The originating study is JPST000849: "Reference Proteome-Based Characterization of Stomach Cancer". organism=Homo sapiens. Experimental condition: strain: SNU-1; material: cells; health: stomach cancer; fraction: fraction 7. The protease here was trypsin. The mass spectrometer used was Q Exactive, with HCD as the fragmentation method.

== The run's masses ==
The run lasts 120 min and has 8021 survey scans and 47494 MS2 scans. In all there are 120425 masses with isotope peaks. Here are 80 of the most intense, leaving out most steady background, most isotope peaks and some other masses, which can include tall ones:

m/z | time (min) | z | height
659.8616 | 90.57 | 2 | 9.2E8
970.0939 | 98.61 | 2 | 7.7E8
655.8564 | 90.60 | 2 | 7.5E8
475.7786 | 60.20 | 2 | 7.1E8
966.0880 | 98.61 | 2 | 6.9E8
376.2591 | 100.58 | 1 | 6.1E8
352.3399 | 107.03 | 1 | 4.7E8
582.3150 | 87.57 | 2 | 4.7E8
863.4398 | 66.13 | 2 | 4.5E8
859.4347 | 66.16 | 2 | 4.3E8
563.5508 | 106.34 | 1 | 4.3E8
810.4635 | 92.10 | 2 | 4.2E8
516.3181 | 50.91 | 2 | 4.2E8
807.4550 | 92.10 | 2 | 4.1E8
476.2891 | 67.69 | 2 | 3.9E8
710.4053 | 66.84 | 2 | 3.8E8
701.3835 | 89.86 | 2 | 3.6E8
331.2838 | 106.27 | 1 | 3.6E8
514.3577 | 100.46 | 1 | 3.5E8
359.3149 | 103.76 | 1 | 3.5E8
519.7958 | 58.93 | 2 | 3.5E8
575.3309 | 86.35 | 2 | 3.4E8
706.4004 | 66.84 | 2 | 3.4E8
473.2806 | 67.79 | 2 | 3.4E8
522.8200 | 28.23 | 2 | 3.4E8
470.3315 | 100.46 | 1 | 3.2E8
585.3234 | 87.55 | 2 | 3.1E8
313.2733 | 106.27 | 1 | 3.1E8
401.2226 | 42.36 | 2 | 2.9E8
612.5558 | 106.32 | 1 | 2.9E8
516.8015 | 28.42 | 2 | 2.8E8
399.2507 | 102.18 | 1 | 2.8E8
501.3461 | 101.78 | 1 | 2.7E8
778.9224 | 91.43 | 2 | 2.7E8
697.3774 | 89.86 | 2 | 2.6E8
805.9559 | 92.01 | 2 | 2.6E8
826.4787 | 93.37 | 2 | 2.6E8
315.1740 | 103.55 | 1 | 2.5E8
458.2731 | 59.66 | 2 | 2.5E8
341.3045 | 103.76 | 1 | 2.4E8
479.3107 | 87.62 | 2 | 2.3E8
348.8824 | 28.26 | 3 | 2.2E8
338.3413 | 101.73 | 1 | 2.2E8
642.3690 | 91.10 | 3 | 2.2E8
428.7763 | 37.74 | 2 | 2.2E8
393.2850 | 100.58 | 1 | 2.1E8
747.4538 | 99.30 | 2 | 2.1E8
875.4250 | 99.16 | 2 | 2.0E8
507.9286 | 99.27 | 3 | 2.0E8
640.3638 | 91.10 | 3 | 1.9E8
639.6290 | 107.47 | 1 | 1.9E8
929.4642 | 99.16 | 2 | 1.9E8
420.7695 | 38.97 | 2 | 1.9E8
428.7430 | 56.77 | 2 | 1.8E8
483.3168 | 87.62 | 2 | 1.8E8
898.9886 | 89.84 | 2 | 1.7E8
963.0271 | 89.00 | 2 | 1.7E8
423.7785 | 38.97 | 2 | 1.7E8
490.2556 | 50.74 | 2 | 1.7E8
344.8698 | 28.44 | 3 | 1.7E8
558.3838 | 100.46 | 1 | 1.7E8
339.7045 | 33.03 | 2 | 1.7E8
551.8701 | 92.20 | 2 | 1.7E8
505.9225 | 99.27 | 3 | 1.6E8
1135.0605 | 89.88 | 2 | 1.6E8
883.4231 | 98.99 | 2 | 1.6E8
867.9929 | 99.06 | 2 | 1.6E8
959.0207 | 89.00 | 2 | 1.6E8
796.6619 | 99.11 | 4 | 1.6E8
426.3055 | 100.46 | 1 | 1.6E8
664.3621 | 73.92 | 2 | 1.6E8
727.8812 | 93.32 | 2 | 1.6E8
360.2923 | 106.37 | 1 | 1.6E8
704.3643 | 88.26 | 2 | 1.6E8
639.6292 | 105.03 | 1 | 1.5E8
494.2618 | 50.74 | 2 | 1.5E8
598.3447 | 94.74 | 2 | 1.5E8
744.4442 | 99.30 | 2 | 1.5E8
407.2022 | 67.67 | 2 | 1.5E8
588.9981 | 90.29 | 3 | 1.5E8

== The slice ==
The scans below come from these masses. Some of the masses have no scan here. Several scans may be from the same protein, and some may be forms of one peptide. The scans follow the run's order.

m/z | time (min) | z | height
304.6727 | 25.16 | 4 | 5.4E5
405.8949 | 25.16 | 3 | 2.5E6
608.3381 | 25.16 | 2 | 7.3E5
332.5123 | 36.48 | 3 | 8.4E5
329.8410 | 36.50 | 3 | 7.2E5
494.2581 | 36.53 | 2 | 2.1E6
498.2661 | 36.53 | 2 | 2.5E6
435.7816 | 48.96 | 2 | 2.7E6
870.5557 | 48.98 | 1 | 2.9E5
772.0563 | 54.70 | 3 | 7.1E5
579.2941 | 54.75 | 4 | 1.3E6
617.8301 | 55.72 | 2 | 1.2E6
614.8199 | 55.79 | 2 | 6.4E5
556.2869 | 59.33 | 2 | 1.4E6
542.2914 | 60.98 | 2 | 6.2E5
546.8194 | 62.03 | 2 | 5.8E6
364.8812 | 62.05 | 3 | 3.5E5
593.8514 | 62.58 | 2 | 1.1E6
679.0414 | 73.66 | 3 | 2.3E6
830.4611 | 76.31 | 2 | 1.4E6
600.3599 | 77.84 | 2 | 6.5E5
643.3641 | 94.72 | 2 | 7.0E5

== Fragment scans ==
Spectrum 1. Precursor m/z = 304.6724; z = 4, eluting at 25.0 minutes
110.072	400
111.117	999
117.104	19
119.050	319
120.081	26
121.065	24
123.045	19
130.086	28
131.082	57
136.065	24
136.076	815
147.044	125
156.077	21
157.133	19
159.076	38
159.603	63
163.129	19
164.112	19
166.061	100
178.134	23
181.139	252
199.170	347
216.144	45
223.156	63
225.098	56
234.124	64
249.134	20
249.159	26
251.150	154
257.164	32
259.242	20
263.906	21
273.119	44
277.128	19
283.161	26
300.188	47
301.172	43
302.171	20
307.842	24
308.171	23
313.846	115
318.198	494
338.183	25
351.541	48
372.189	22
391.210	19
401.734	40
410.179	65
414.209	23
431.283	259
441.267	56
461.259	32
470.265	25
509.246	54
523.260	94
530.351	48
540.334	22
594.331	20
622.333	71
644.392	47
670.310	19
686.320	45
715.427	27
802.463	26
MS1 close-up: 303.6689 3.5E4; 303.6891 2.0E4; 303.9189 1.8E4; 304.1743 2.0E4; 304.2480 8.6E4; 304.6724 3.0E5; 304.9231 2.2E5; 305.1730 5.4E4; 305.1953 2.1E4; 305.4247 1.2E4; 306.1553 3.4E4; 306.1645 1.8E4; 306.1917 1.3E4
Labelled peaks: 181.139: y1, 318.198: y2, 159.603: y2++, 431.283: y3, 216.144: y3++, 530.351: y4, 644.392: y5, 715.427: y6, 802.463: y7, 401.734: y7++, 470.265: y8++, 313.846: y8+++, 351.541: y9+++, 263.906: y9++++, 414.209: b3, 686.320: b6, 163.129: y1-H2O, 164.112: y1-NH3, 300.188: y2-H2O, 301.172: y2-NH3, 257.164: y4-NH3++, 461.259: y8-H2O++, 249.159: a2, 131.082: int(SA-CO), 159.076: int(SA), 223.156: int(IH-CO), 225.098: int(HS), 251.150: int(IH), 273.119: int(SAN), 338.183: int(IHS), 372.189: int(SANV), 410.179: int(HSAN), 110.072: imm(H), 136.076: imm(Y)
Suggested sequence: YIHSANVLHR[+6.0201]
Posterior probability: 0.99

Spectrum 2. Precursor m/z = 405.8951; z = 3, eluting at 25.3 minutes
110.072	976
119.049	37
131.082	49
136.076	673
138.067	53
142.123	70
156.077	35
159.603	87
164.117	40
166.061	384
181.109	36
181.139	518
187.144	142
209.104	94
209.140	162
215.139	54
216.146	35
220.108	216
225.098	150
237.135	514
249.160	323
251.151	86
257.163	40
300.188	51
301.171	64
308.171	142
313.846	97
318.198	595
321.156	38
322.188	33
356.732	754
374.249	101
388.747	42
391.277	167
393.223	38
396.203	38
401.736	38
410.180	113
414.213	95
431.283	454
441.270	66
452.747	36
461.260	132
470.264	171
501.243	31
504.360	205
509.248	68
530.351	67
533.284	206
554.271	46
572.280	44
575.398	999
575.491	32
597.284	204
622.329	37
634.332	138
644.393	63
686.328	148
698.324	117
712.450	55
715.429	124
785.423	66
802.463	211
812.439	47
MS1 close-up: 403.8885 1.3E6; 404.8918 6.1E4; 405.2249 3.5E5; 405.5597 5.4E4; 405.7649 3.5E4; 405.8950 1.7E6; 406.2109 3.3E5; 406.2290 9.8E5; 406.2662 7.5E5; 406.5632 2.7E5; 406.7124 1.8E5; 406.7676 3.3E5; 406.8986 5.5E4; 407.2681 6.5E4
The same neutral mass as scan 1, in a different charge state and at about the same time. The peaks in common include scan 1's y3++, y4, y5, y6, y7, y7++, y8++ and y8+++.
Labelled peaks: 181.139: y1, 318.198: y2, 159.603: y2++, 431.283: y3, 216.146: y3++, 530.351: y4, 644.393: y5, 715.429: y6, 802.463: y7, 401.736: y7++, 470.264: y8++, 313.846: y8+++, 414.213: b3, 501.243: b4, 572.280: b5, 686.328: b6, 300.188: y2-H2O, 301.171: y2-NH3, 257.163: y4-NH3++, 393.223: y7-NH3++, 461.260: y8-H2O++, 396.203: b3-H2O, 554.271: b5-H2O, 249.160: a2, 225.098: int(HS), 251.151: int(IH), 410.180: int(HSAN), 110.072: imm(H), 136.076: imm(Y)
Suggested sequence: YIHSANVLHR[+6.0201]
Posterior probability: 0.99

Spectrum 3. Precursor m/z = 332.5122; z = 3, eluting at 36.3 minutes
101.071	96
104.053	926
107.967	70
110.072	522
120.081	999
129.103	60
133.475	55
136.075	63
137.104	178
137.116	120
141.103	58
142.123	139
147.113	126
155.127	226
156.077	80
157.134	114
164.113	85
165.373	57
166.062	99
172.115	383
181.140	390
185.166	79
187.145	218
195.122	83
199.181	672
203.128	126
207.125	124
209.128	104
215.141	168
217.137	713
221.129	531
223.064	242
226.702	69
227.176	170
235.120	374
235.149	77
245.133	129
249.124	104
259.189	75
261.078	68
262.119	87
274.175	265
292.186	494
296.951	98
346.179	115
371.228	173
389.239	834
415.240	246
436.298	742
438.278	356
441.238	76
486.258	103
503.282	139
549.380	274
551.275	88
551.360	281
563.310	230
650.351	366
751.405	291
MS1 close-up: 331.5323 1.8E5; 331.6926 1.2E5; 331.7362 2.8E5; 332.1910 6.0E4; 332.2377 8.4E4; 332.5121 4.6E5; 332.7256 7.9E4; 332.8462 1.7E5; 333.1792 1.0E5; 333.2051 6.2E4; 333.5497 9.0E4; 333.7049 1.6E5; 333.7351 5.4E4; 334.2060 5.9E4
Labelled peaks: 155.127: y1, 292.186: y2, 389.239: y3, 195.122: y3++, 503.282: y4, 650.351: y5, 751.405: y6, 245.133: b2, 346.179: b3, 137.116: y1-H2O, 274.175: y2-H2O, 371.228: y3-H2O, 486.258: y4-NH3, 217.137: a2, 187.145: int(LT-CO), 207.125: int(PH-CO), 215.141: int(LT), 221.129: int(TF-CO), 235.120: int(PH), 249.124: int(TF), 262.119: int(FN), 104.053: imm(M), 110.072: imm(H), 120.081: imm(F)
Suggested sequence: MLTFNPHK[+8.0142]
Posterior probability: 0.99

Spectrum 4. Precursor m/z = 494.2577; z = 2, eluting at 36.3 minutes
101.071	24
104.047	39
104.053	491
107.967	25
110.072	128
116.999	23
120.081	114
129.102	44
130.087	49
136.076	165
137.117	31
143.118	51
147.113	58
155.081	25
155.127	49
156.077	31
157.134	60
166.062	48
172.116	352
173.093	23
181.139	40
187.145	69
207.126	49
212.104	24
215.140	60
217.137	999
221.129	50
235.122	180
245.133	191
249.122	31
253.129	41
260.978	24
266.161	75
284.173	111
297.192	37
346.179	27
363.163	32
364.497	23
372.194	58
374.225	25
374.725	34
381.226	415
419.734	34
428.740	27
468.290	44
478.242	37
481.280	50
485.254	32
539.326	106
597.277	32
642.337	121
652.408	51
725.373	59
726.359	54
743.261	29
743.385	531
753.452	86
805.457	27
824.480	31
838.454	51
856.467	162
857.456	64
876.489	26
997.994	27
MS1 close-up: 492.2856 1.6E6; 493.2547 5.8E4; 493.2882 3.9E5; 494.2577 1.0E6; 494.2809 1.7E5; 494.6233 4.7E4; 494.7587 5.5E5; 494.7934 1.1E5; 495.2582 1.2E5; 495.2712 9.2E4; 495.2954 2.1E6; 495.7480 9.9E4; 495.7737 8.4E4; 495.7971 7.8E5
Relative to scan 3, the neutral mass is about 8.01 Da lighter. Recurring here: that scan's b2 and b3. Shifted by that mass: that scan's y1 to 147.113, y2 to 284.173, y3 to 381.226, y5 to 642.337, y6 to 743.385.
Labelled peaks: 147.113: y1, 284.173: y2, 381.226: y3, 642.337: y5, 743.385: y6, 372.194: y6++, 856.467: y7, 428.740: y7++, 245.133: b2, 346.179: b3, 129.102: y1-H2O, 130.087: y1-NH3, 266.161: y2-H2O, 478.242: y4-NH3, 725.373: y6-H2O, 726.359: y6-NH3, 838.454: y7-H2O, 419.734: y7-H2O++, 217.137: a2, 485.254: p-H2O++, 187.145: int(LT-CO), 207.126: int(PH-CO), 212.104: int(NP), 215.140: int(LT), 221.129: int(TF-CO), 235.122: int(PH), 249.122: int(TF), 104.053: imm(M), 110.072: imm(H), 120.081: imm(F)
Suggested sequence: MLTFNPHK
Posterior probability: 0.99

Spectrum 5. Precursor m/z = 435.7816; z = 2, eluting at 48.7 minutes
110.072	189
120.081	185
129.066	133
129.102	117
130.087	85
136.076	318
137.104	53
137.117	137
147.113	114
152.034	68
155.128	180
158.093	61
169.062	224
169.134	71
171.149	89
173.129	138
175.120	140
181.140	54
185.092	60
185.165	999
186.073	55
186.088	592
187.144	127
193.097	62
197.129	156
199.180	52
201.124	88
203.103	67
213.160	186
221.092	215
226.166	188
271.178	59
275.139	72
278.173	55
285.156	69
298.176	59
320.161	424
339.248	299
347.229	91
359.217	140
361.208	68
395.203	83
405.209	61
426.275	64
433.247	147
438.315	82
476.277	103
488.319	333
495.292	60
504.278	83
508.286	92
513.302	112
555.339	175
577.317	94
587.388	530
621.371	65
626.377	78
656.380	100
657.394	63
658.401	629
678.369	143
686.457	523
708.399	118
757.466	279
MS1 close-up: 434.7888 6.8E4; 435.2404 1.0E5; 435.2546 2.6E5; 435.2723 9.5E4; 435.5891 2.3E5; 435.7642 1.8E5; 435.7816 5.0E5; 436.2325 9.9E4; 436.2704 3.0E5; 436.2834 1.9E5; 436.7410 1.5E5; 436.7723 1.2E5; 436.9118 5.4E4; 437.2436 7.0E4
Labelled peaks: 155.128: y1, 226.166: y2, 339.248: y3, 438.315: y4, 658.401: y6, 757.466: y7, 213.160: b2, 433.247: b4, 137.117: y1-H2O, 185.165: a2, 320.161: int(VGY), 136.076: imm(Y)
Suggested sequence: IVGYVLAK[+8.0142]
Posterior probability: 0.99

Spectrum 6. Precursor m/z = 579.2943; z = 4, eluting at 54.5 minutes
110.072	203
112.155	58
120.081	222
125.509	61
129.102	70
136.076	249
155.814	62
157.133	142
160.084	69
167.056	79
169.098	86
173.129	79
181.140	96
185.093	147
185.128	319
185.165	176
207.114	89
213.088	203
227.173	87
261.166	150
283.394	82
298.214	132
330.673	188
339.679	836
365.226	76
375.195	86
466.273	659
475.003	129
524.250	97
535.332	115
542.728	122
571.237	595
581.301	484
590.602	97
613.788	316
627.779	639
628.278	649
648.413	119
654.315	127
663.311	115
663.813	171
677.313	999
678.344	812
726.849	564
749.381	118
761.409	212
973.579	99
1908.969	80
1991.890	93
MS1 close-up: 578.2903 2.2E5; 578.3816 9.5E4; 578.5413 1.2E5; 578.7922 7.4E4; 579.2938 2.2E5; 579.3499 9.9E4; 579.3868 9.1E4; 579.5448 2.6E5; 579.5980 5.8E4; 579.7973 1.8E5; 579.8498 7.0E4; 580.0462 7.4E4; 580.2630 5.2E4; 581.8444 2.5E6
Labelled peaks: 181.140: y1, 365.226: y3, 466.273: y4, 581.301: y5, 678.344: y6, 339.679: y6++, 749.381: y7, 375.195: y7++, 542.728: b10++, 571.237: b11++, 627.779: b12++, 677.313: b13++, 726.849: b14++, 261.166: y2-NH3, 330.673: y6-H2O++, 157.133: int(IA-CO), 169.098: int(AP), 185.093: int(SP), 185.128: int(IA), 213.088: int(PD), 110.072: imm(H), 136.076: imm(Y), 628.278: b12++ isotope
Suggested sequence: SGYHQSASEHGLVVIAPDTSPR[+6.0201]
Posterior probability: 0.99

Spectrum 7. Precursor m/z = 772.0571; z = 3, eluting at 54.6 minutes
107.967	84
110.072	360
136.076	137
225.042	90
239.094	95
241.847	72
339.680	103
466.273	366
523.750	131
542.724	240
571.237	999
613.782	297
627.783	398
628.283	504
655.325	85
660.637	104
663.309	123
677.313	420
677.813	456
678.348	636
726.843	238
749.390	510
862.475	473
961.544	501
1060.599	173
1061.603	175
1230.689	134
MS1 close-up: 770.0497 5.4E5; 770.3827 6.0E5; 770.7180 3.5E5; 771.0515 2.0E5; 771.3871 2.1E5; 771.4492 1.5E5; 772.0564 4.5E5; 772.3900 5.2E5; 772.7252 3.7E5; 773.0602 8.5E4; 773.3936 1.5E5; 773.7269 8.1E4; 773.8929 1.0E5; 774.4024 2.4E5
The same neutral mass as scan 6, at another charge and at about the same time. Shared peaks include scan 6's b11++, b12++, b13++, b14++, y4, y6, y6++ and y7.
Labelled peaks: 466.273: y4, 678.348: y6, 339.680: y6++, 749.390: y7, 862.475: y8, 961.544: y9, 1060.599: y10, 542.724: b10++, 571.237: b11++, 627.783: b12++, 677.313: b13++, 726.843: b14++, 110.072: imm(H), 136.076: imm(Y), 628.283: b12++ isotope, 677.813: b13++ isotope, 1061.603: y10 isotope
Suggested sequence: SGYHQSASEHGLVVIAPDTSPR[+6.0201]
Posterior probability: 0.90

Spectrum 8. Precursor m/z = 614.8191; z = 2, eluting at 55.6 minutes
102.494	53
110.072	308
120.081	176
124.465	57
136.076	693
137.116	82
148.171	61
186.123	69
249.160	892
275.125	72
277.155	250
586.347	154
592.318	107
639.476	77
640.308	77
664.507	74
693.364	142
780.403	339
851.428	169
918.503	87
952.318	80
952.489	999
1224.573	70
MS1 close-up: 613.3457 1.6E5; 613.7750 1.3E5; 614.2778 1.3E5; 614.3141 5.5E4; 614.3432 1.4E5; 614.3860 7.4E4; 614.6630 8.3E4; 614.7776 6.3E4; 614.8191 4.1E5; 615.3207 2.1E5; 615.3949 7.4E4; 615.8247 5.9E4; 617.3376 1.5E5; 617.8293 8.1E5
Labelled peaks: 592.318: y5, 693.364: y6, 780.403: y7, 851.428: y8, 952.489: y9, 277.155: b2, 249.160: a2, 120.081: imm(F), 136.076: imm(Y)
Suggested sequence: YITASTFAQAR
Posterior probability: 0.99

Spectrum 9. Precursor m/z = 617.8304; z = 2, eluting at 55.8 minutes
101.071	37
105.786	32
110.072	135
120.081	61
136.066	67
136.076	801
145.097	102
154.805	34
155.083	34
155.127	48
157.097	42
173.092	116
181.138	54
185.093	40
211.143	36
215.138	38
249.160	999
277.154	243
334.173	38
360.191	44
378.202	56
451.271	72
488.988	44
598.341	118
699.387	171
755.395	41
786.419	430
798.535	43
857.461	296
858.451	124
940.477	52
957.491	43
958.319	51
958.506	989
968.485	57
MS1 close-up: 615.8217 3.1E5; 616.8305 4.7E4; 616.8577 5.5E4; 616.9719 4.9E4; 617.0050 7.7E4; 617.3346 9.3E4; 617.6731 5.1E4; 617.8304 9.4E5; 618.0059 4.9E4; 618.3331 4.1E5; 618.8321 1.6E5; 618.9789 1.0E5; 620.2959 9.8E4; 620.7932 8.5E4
Relative to scan 8, this peptide measures about 6.02 Da heavier. Shared peaks include scan 8's b2. Moved by the same mass: that scan's y5 to 598.341, y6 to 699.387, y7 to 786.419, y8 to 857.461, y9 to 958.506.
Labelled peaks: 181.138: y1, 451.271: y4, 598.341: y5, 699.387: y6, 786.419: y7, 857.461: y8, 958.506: y9, 277.154: b2, 378.202: b3, 360.191: b3-H2O, 249.160: a2, 145.097: int(TA-CO), 155.083: int(TA-H2O), 173.092: int(TA), 215.138: int(IT), 101.071: imm(Q), 120.081: imm(F), 136.076: imm(Y)
Suggested sequence: YITASTFAQAR[+6.0201]
Posterior probability: 0.99

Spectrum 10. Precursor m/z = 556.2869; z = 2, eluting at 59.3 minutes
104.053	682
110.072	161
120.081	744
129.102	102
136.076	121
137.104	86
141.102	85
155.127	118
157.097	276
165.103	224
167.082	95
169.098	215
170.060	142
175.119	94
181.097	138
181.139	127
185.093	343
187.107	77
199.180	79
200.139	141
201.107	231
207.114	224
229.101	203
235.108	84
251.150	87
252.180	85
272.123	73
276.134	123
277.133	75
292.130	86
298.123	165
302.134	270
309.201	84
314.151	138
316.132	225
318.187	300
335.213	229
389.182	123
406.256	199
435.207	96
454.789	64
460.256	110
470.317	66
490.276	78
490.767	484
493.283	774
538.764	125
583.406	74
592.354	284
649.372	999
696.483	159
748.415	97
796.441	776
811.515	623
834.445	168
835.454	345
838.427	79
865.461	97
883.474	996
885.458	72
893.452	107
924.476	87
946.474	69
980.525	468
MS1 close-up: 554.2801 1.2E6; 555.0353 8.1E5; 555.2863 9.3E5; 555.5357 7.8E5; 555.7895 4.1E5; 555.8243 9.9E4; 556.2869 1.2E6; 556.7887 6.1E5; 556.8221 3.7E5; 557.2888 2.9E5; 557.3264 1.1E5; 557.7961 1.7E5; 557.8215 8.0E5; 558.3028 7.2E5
Labelled peaks: 181.139: y1, 335.213: y3, 493.283: y5, 592.354: y6, 649.372: y7, 796.441: y8, 883.474: y9, 980.525: y10, 490.767: y10++, 229.101: b2, 316.132: b3, 318.187: y3-NH3, 865.461: y9-H2O, 298.123: b3-H2O, 201.107: a2, 129.102: int(GV-CO), 141.102: int(AP-CO), 157.097: int(GV), 167.082: int(PS-H2O), 169.098: int(AP), 185.093: int(PS), 187.107: int(VS), 207.114: int(SF-CO), 235.108: int(SF), 292.130: int(SFG), 389.182: int(PSFG), 104.053: imm(M), 120.081: imm(F)
Suggested sequence: MPSFGVSAPGR[+6.0201]
Posterior probability: 0.99

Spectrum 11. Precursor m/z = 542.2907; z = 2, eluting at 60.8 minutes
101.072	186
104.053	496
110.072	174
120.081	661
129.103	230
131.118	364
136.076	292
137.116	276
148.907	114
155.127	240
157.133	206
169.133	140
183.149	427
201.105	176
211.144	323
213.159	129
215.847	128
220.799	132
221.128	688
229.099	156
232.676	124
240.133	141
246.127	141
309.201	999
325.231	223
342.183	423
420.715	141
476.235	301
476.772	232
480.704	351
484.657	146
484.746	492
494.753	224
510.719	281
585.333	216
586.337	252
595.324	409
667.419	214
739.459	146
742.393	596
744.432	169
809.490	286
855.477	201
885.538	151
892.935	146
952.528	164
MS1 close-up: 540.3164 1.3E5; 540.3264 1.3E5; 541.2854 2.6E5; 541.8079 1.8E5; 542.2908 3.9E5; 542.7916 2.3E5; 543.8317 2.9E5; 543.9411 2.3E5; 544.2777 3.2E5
Labelled peaks: 155.127: y1, 309.201: y3, 595.324: y7, 742.393: y8, 855.477: y9, 952.528: y10, 476.772: y10++, 229.099: b2, 342.183: b3, 137.116: y1-H2O, 201.105: a2, 104.053: imm(M), 120.081: imm(F)
Suggested sequence: MPLFGASAPGK[+8.0142]
Posterior probability: 0.99

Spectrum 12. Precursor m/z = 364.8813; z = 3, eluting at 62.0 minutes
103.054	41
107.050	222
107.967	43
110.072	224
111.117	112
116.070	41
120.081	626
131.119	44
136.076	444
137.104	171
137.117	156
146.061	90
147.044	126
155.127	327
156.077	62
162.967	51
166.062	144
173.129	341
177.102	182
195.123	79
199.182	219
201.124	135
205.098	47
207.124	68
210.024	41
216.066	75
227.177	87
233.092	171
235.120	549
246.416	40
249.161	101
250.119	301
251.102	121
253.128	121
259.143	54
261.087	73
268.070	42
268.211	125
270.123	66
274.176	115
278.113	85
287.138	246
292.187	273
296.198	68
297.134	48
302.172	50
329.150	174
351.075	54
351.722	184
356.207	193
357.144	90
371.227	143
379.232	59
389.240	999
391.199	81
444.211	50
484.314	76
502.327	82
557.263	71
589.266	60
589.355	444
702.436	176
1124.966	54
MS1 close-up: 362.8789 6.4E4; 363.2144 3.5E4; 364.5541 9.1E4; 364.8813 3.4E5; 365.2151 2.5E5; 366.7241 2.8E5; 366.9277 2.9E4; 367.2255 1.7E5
Labelled peaks: 155.127: y1, 292.187: y2, 389.240: y3, 195.123: y3++, 502.327: y4, 589.355: y5, 702.436: y6, 351.722: y6++, 278.113: b2, 391.199: b3, 137.117: y1-H2O, 274.176: y2-H2O, 371.227: y3-H2O, 484.314: y4-H2O, 261.087: b2-NH3, 250.119: a2, 110.072: imm(H), 136.076: imm(Y)
Suggested sequence: NYLLSLPHK[+8.0142]
Posterior probability: 0.99

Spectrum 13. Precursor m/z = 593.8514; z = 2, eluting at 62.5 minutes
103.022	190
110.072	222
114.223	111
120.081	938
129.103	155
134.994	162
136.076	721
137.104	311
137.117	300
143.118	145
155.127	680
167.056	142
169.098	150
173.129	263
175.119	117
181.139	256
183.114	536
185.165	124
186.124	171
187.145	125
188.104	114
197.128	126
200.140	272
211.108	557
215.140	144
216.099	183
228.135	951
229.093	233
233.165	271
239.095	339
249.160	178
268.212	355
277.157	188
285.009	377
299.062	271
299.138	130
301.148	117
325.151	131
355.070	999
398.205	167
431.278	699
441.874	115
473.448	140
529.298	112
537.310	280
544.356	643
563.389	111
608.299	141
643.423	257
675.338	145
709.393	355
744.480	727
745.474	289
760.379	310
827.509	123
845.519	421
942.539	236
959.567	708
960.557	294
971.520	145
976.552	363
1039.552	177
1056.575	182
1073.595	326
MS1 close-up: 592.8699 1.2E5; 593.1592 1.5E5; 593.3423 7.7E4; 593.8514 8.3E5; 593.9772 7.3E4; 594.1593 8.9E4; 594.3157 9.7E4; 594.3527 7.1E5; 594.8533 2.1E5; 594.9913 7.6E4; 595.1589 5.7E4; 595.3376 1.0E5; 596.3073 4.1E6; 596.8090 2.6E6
Labelled peaks: 155.127: y1, 268.212: y2, 431.278: y3, 544.356: y4, 643.423: y5, 744.480: y6, 845.519: y7, 959.567: y8, 1073.595: y9, 537.310: y9++, 228.135: b2, 137.117: y1-H2O, 827.509: y7-H2O, 942.539: y8-NH3, 1056.575: y9-NH3, 211.108: b2-NH3, 325.151: b3-NH3, 200.140: a2, 188.104: int(NT-CO), 216.099: int(NT), 229.093: int(NN), 249.160: int(LY-CO), 277.157: int(LY), 136.076: imm(Y)
Suggested sequence: LNNTTVLYLK[+8.0142]
Posterior probability: 0.99

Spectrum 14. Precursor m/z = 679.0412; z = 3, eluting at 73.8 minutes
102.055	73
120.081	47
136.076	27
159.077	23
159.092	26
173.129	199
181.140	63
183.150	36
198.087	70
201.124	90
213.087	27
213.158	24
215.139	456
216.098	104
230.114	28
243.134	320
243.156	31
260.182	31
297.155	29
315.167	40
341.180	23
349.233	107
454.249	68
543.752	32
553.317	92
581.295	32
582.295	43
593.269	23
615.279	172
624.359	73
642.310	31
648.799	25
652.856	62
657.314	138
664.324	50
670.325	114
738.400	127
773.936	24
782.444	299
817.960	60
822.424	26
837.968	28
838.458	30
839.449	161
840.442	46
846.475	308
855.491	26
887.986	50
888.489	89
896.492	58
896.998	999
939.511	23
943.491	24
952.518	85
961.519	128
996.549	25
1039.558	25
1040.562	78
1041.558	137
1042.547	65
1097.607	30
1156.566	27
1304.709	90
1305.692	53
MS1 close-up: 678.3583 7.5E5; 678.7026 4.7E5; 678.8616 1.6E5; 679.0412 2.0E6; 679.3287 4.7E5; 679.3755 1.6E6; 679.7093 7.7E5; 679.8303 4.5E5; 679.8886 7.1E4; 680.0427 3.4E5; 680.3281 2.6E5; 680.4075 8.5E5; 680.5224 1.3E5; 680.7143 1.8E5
Labelled peaks: 181.140: y1, 454.249: y3, 553.317: y4, 624.359: y5, 738.400: y6, 839.449: y7, 1039.558: y9, 1304.709: y12, 652.856: y12++, 782.444: y14++, 817.960: y15++, 846.475: y16++, 896.998: y17++, 961.519: y18++, 243.134: b2, 996.549: b10, 1097.607: b11, 822.424: y7-NH3, 773.936: y14-NH3++, 837.968: y16-NH3++, 887.986: y17-H2O++, 888.489: y17-NH3++, 952.518: y18-H2O++, 215.139: a2, 159.077: int(TG), 173.129: int(TV-CO), 198.087: int(TN-H2O), 201.124: int(TV), 216.098: int(TN), 230.114: int(TGA), 260.182: int(PR[+6.0201]), 297.155: int(VTN-H2O), 315.167: int(VTN), 102.055: imm(E), 159.092: imm(W)
Suggested sequence: LETGAPR[+6.0201]PPATVTNAVSWR[+6.0201]
Posterior probability: 0.99

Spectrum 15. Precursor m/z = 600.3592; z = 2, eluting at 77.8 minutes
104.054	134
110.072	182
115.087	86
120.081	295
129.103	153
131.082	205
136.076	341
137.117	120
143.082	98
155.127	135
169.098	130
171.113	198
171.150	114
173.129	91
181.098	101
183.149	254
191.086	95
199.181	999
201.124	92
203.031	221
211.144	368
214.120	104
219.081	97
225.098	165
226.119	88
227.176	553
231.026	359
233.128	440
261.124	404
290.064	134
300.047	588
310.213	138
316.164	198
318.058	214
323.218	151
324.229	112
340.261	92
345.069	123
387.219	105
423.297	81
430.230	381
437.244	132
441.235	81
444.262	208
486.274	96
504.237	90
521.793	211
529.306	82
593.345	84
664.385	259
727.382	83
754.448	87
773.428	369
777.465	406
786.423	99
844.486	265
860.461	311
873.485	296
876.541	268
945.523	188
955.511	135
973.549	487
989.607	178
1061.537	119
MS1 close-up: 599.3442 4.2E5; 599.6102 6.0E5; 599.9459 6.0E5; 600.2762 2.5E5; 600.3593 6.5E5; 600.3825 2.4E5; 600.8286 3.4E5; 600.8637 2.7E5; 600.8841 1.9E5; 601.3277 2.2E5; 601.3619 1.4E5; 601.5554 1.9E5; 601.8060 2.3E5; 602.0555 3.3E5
Labelled peaks: 155.127: y1, 529.306: y5, 773.428: y7, 387.219: y7++, 860.461: y8, 973.549: y9, 227.176: b2, 340.261: b3, 137.117: y1-H2O, 199.181: a2, 316.164: int(PFA), 120.081: imm(F)
Suggested sequence: IILSPFATTTK[+8.0142]
Posterior probability: 0.99

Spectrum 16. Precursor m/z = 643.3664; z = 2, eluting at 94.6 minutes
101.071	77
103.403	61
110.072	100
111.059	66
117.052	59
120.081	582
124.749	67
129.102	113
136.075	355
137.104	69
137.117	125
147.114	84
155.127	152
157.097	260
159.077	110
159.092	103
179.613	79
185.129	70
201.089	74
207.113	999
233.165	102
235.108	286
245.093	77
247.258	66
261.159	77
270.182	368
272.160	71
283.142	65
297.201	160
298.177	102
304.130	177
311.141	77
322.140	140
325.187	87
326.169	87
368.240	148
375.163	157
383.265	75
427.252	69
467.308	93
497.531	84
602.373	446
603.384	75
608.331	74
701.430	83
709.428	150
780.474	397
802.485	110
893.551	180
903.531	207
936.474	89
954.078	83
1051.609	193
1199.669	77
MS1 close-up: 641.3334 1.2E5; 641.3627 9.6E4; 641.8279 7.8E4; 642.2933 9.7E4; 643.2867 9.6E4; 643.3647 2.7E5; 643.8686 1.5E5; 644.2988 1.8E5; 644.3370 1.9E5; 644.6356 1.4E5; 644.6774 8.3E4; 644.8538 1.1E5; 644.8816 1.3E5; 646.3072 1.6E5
Labelled peaks: 155.127: y1, 297.201: y3, 368.240: y4, 467.308: y5, 709.428: y7, 780.474: y8, 893.551: y9, 1051.609: y11, 235.108: b2, 322.140: b3, 137.117: y1-H2O, 304.130: b3-H2O, 375.163: b4-H2O, 207.113: a2, 159.077: int(SA), 185.129: int(AL), 201.089: int(AE), 272.160: int(SAL), 120.081: imm(F)
Suggested sequence: SFSALAELVAAAK[+8.0142]
Posterior probability: 0.99

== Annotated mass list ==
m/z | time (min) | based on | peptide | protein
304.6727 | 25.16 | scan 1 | YIHSANVLHR[+6.0201] | MAPK1 (or a close relative)
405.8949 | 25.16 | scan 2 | YIHSANVLHR[+6.0201] | MAPK1 (or a close relative)
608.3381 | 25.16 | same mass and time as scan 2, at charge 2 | YIHSANVLHR[+6.0201] | MAPK1 (or a close relative)
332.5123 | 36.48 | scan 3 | MLTFNPHK[+8.0142] | MAPK1 (or a close relative)
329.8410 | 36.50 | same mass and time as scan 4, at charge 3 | MLTFNPHK | MAPK1 (or a close relative)
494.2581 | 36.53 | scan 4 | MLTFNPHK | MAPK1 (or a close relative)
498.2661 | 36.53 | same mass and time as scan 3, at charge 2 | MLTFNPHK[+8.0142] | MAPK1 (or a close relative)
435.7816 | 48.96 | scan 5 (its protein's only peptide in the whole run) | IVGYVLAK[+8.0142] | NAA10 (or a close relative) (rests on one peptide)
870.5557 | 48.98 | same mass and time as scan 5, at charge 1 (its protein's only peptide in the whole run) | IVGYVLAK[+8.0142] | NAA10 (or a close relative) (rests on one peptide)
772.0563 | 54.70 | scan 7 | SGYHQSASEHGLVVIAPDTSPR[+6.0201] | ESD
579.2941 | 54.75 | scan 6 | SGYHQSASEHGLVVIAPDTSPR[+6.0201] | ESD
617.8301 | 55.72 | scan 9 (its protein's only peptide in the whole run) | YITASTFAQAR[+6.0201] | POP1 (rests on one peptide)
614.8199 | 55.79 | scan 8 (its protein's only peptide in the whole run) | YITASTFAQAR | POP1 (rests on one peptide)
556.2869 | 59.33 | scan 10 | MPSFGVSAPGR[+6.0201] | AHNAK2
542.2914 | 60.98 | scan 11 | MPLFGASAPGK[+8.0142] | AHNAK2
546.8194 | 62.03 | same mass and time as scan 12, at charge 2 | NYLLSLPHK[+8.0142] | MAPK1
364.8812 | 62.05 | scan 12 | NYLLSLPHK[+8.0142] | MAPK1
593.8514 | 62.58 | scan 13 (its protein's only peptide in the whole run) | LNNTTVLYLK[+8.0142] | RRAGC (or a close relative) (rests on one peptide)
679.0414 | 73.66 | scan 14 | LETGAPR[+6.0201]PPATVTNAVSWR[+6.0201] | AP1M1
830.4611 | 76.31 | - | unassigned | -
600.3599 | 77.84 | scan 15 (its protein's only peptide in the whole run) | IILSPFATTTK[+8.0142] | SH3BP4 (rests on one peptide)
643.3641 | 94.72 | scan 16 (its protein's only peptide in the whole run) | SFSALAELVAAAK[+8.0142] | COG2 (rests on one peptide)

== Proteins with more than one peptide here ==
- Scans 1, 2, 3, 4 and 12: 3 peptides of Mitogen-activated protein kinase 1 (MAPK1, P28482). These scans cover residues 139-148, 262-270 and 293-300 of its 360 residues. 2 of the peptides could also come from a close relative.
- Scans 10 and 11: 2 peptides of Protein AHNAK2 (AHNAK2, Q8IVF2). These scans cover residues 682-692 and 1995-2005 of its 5795 residues.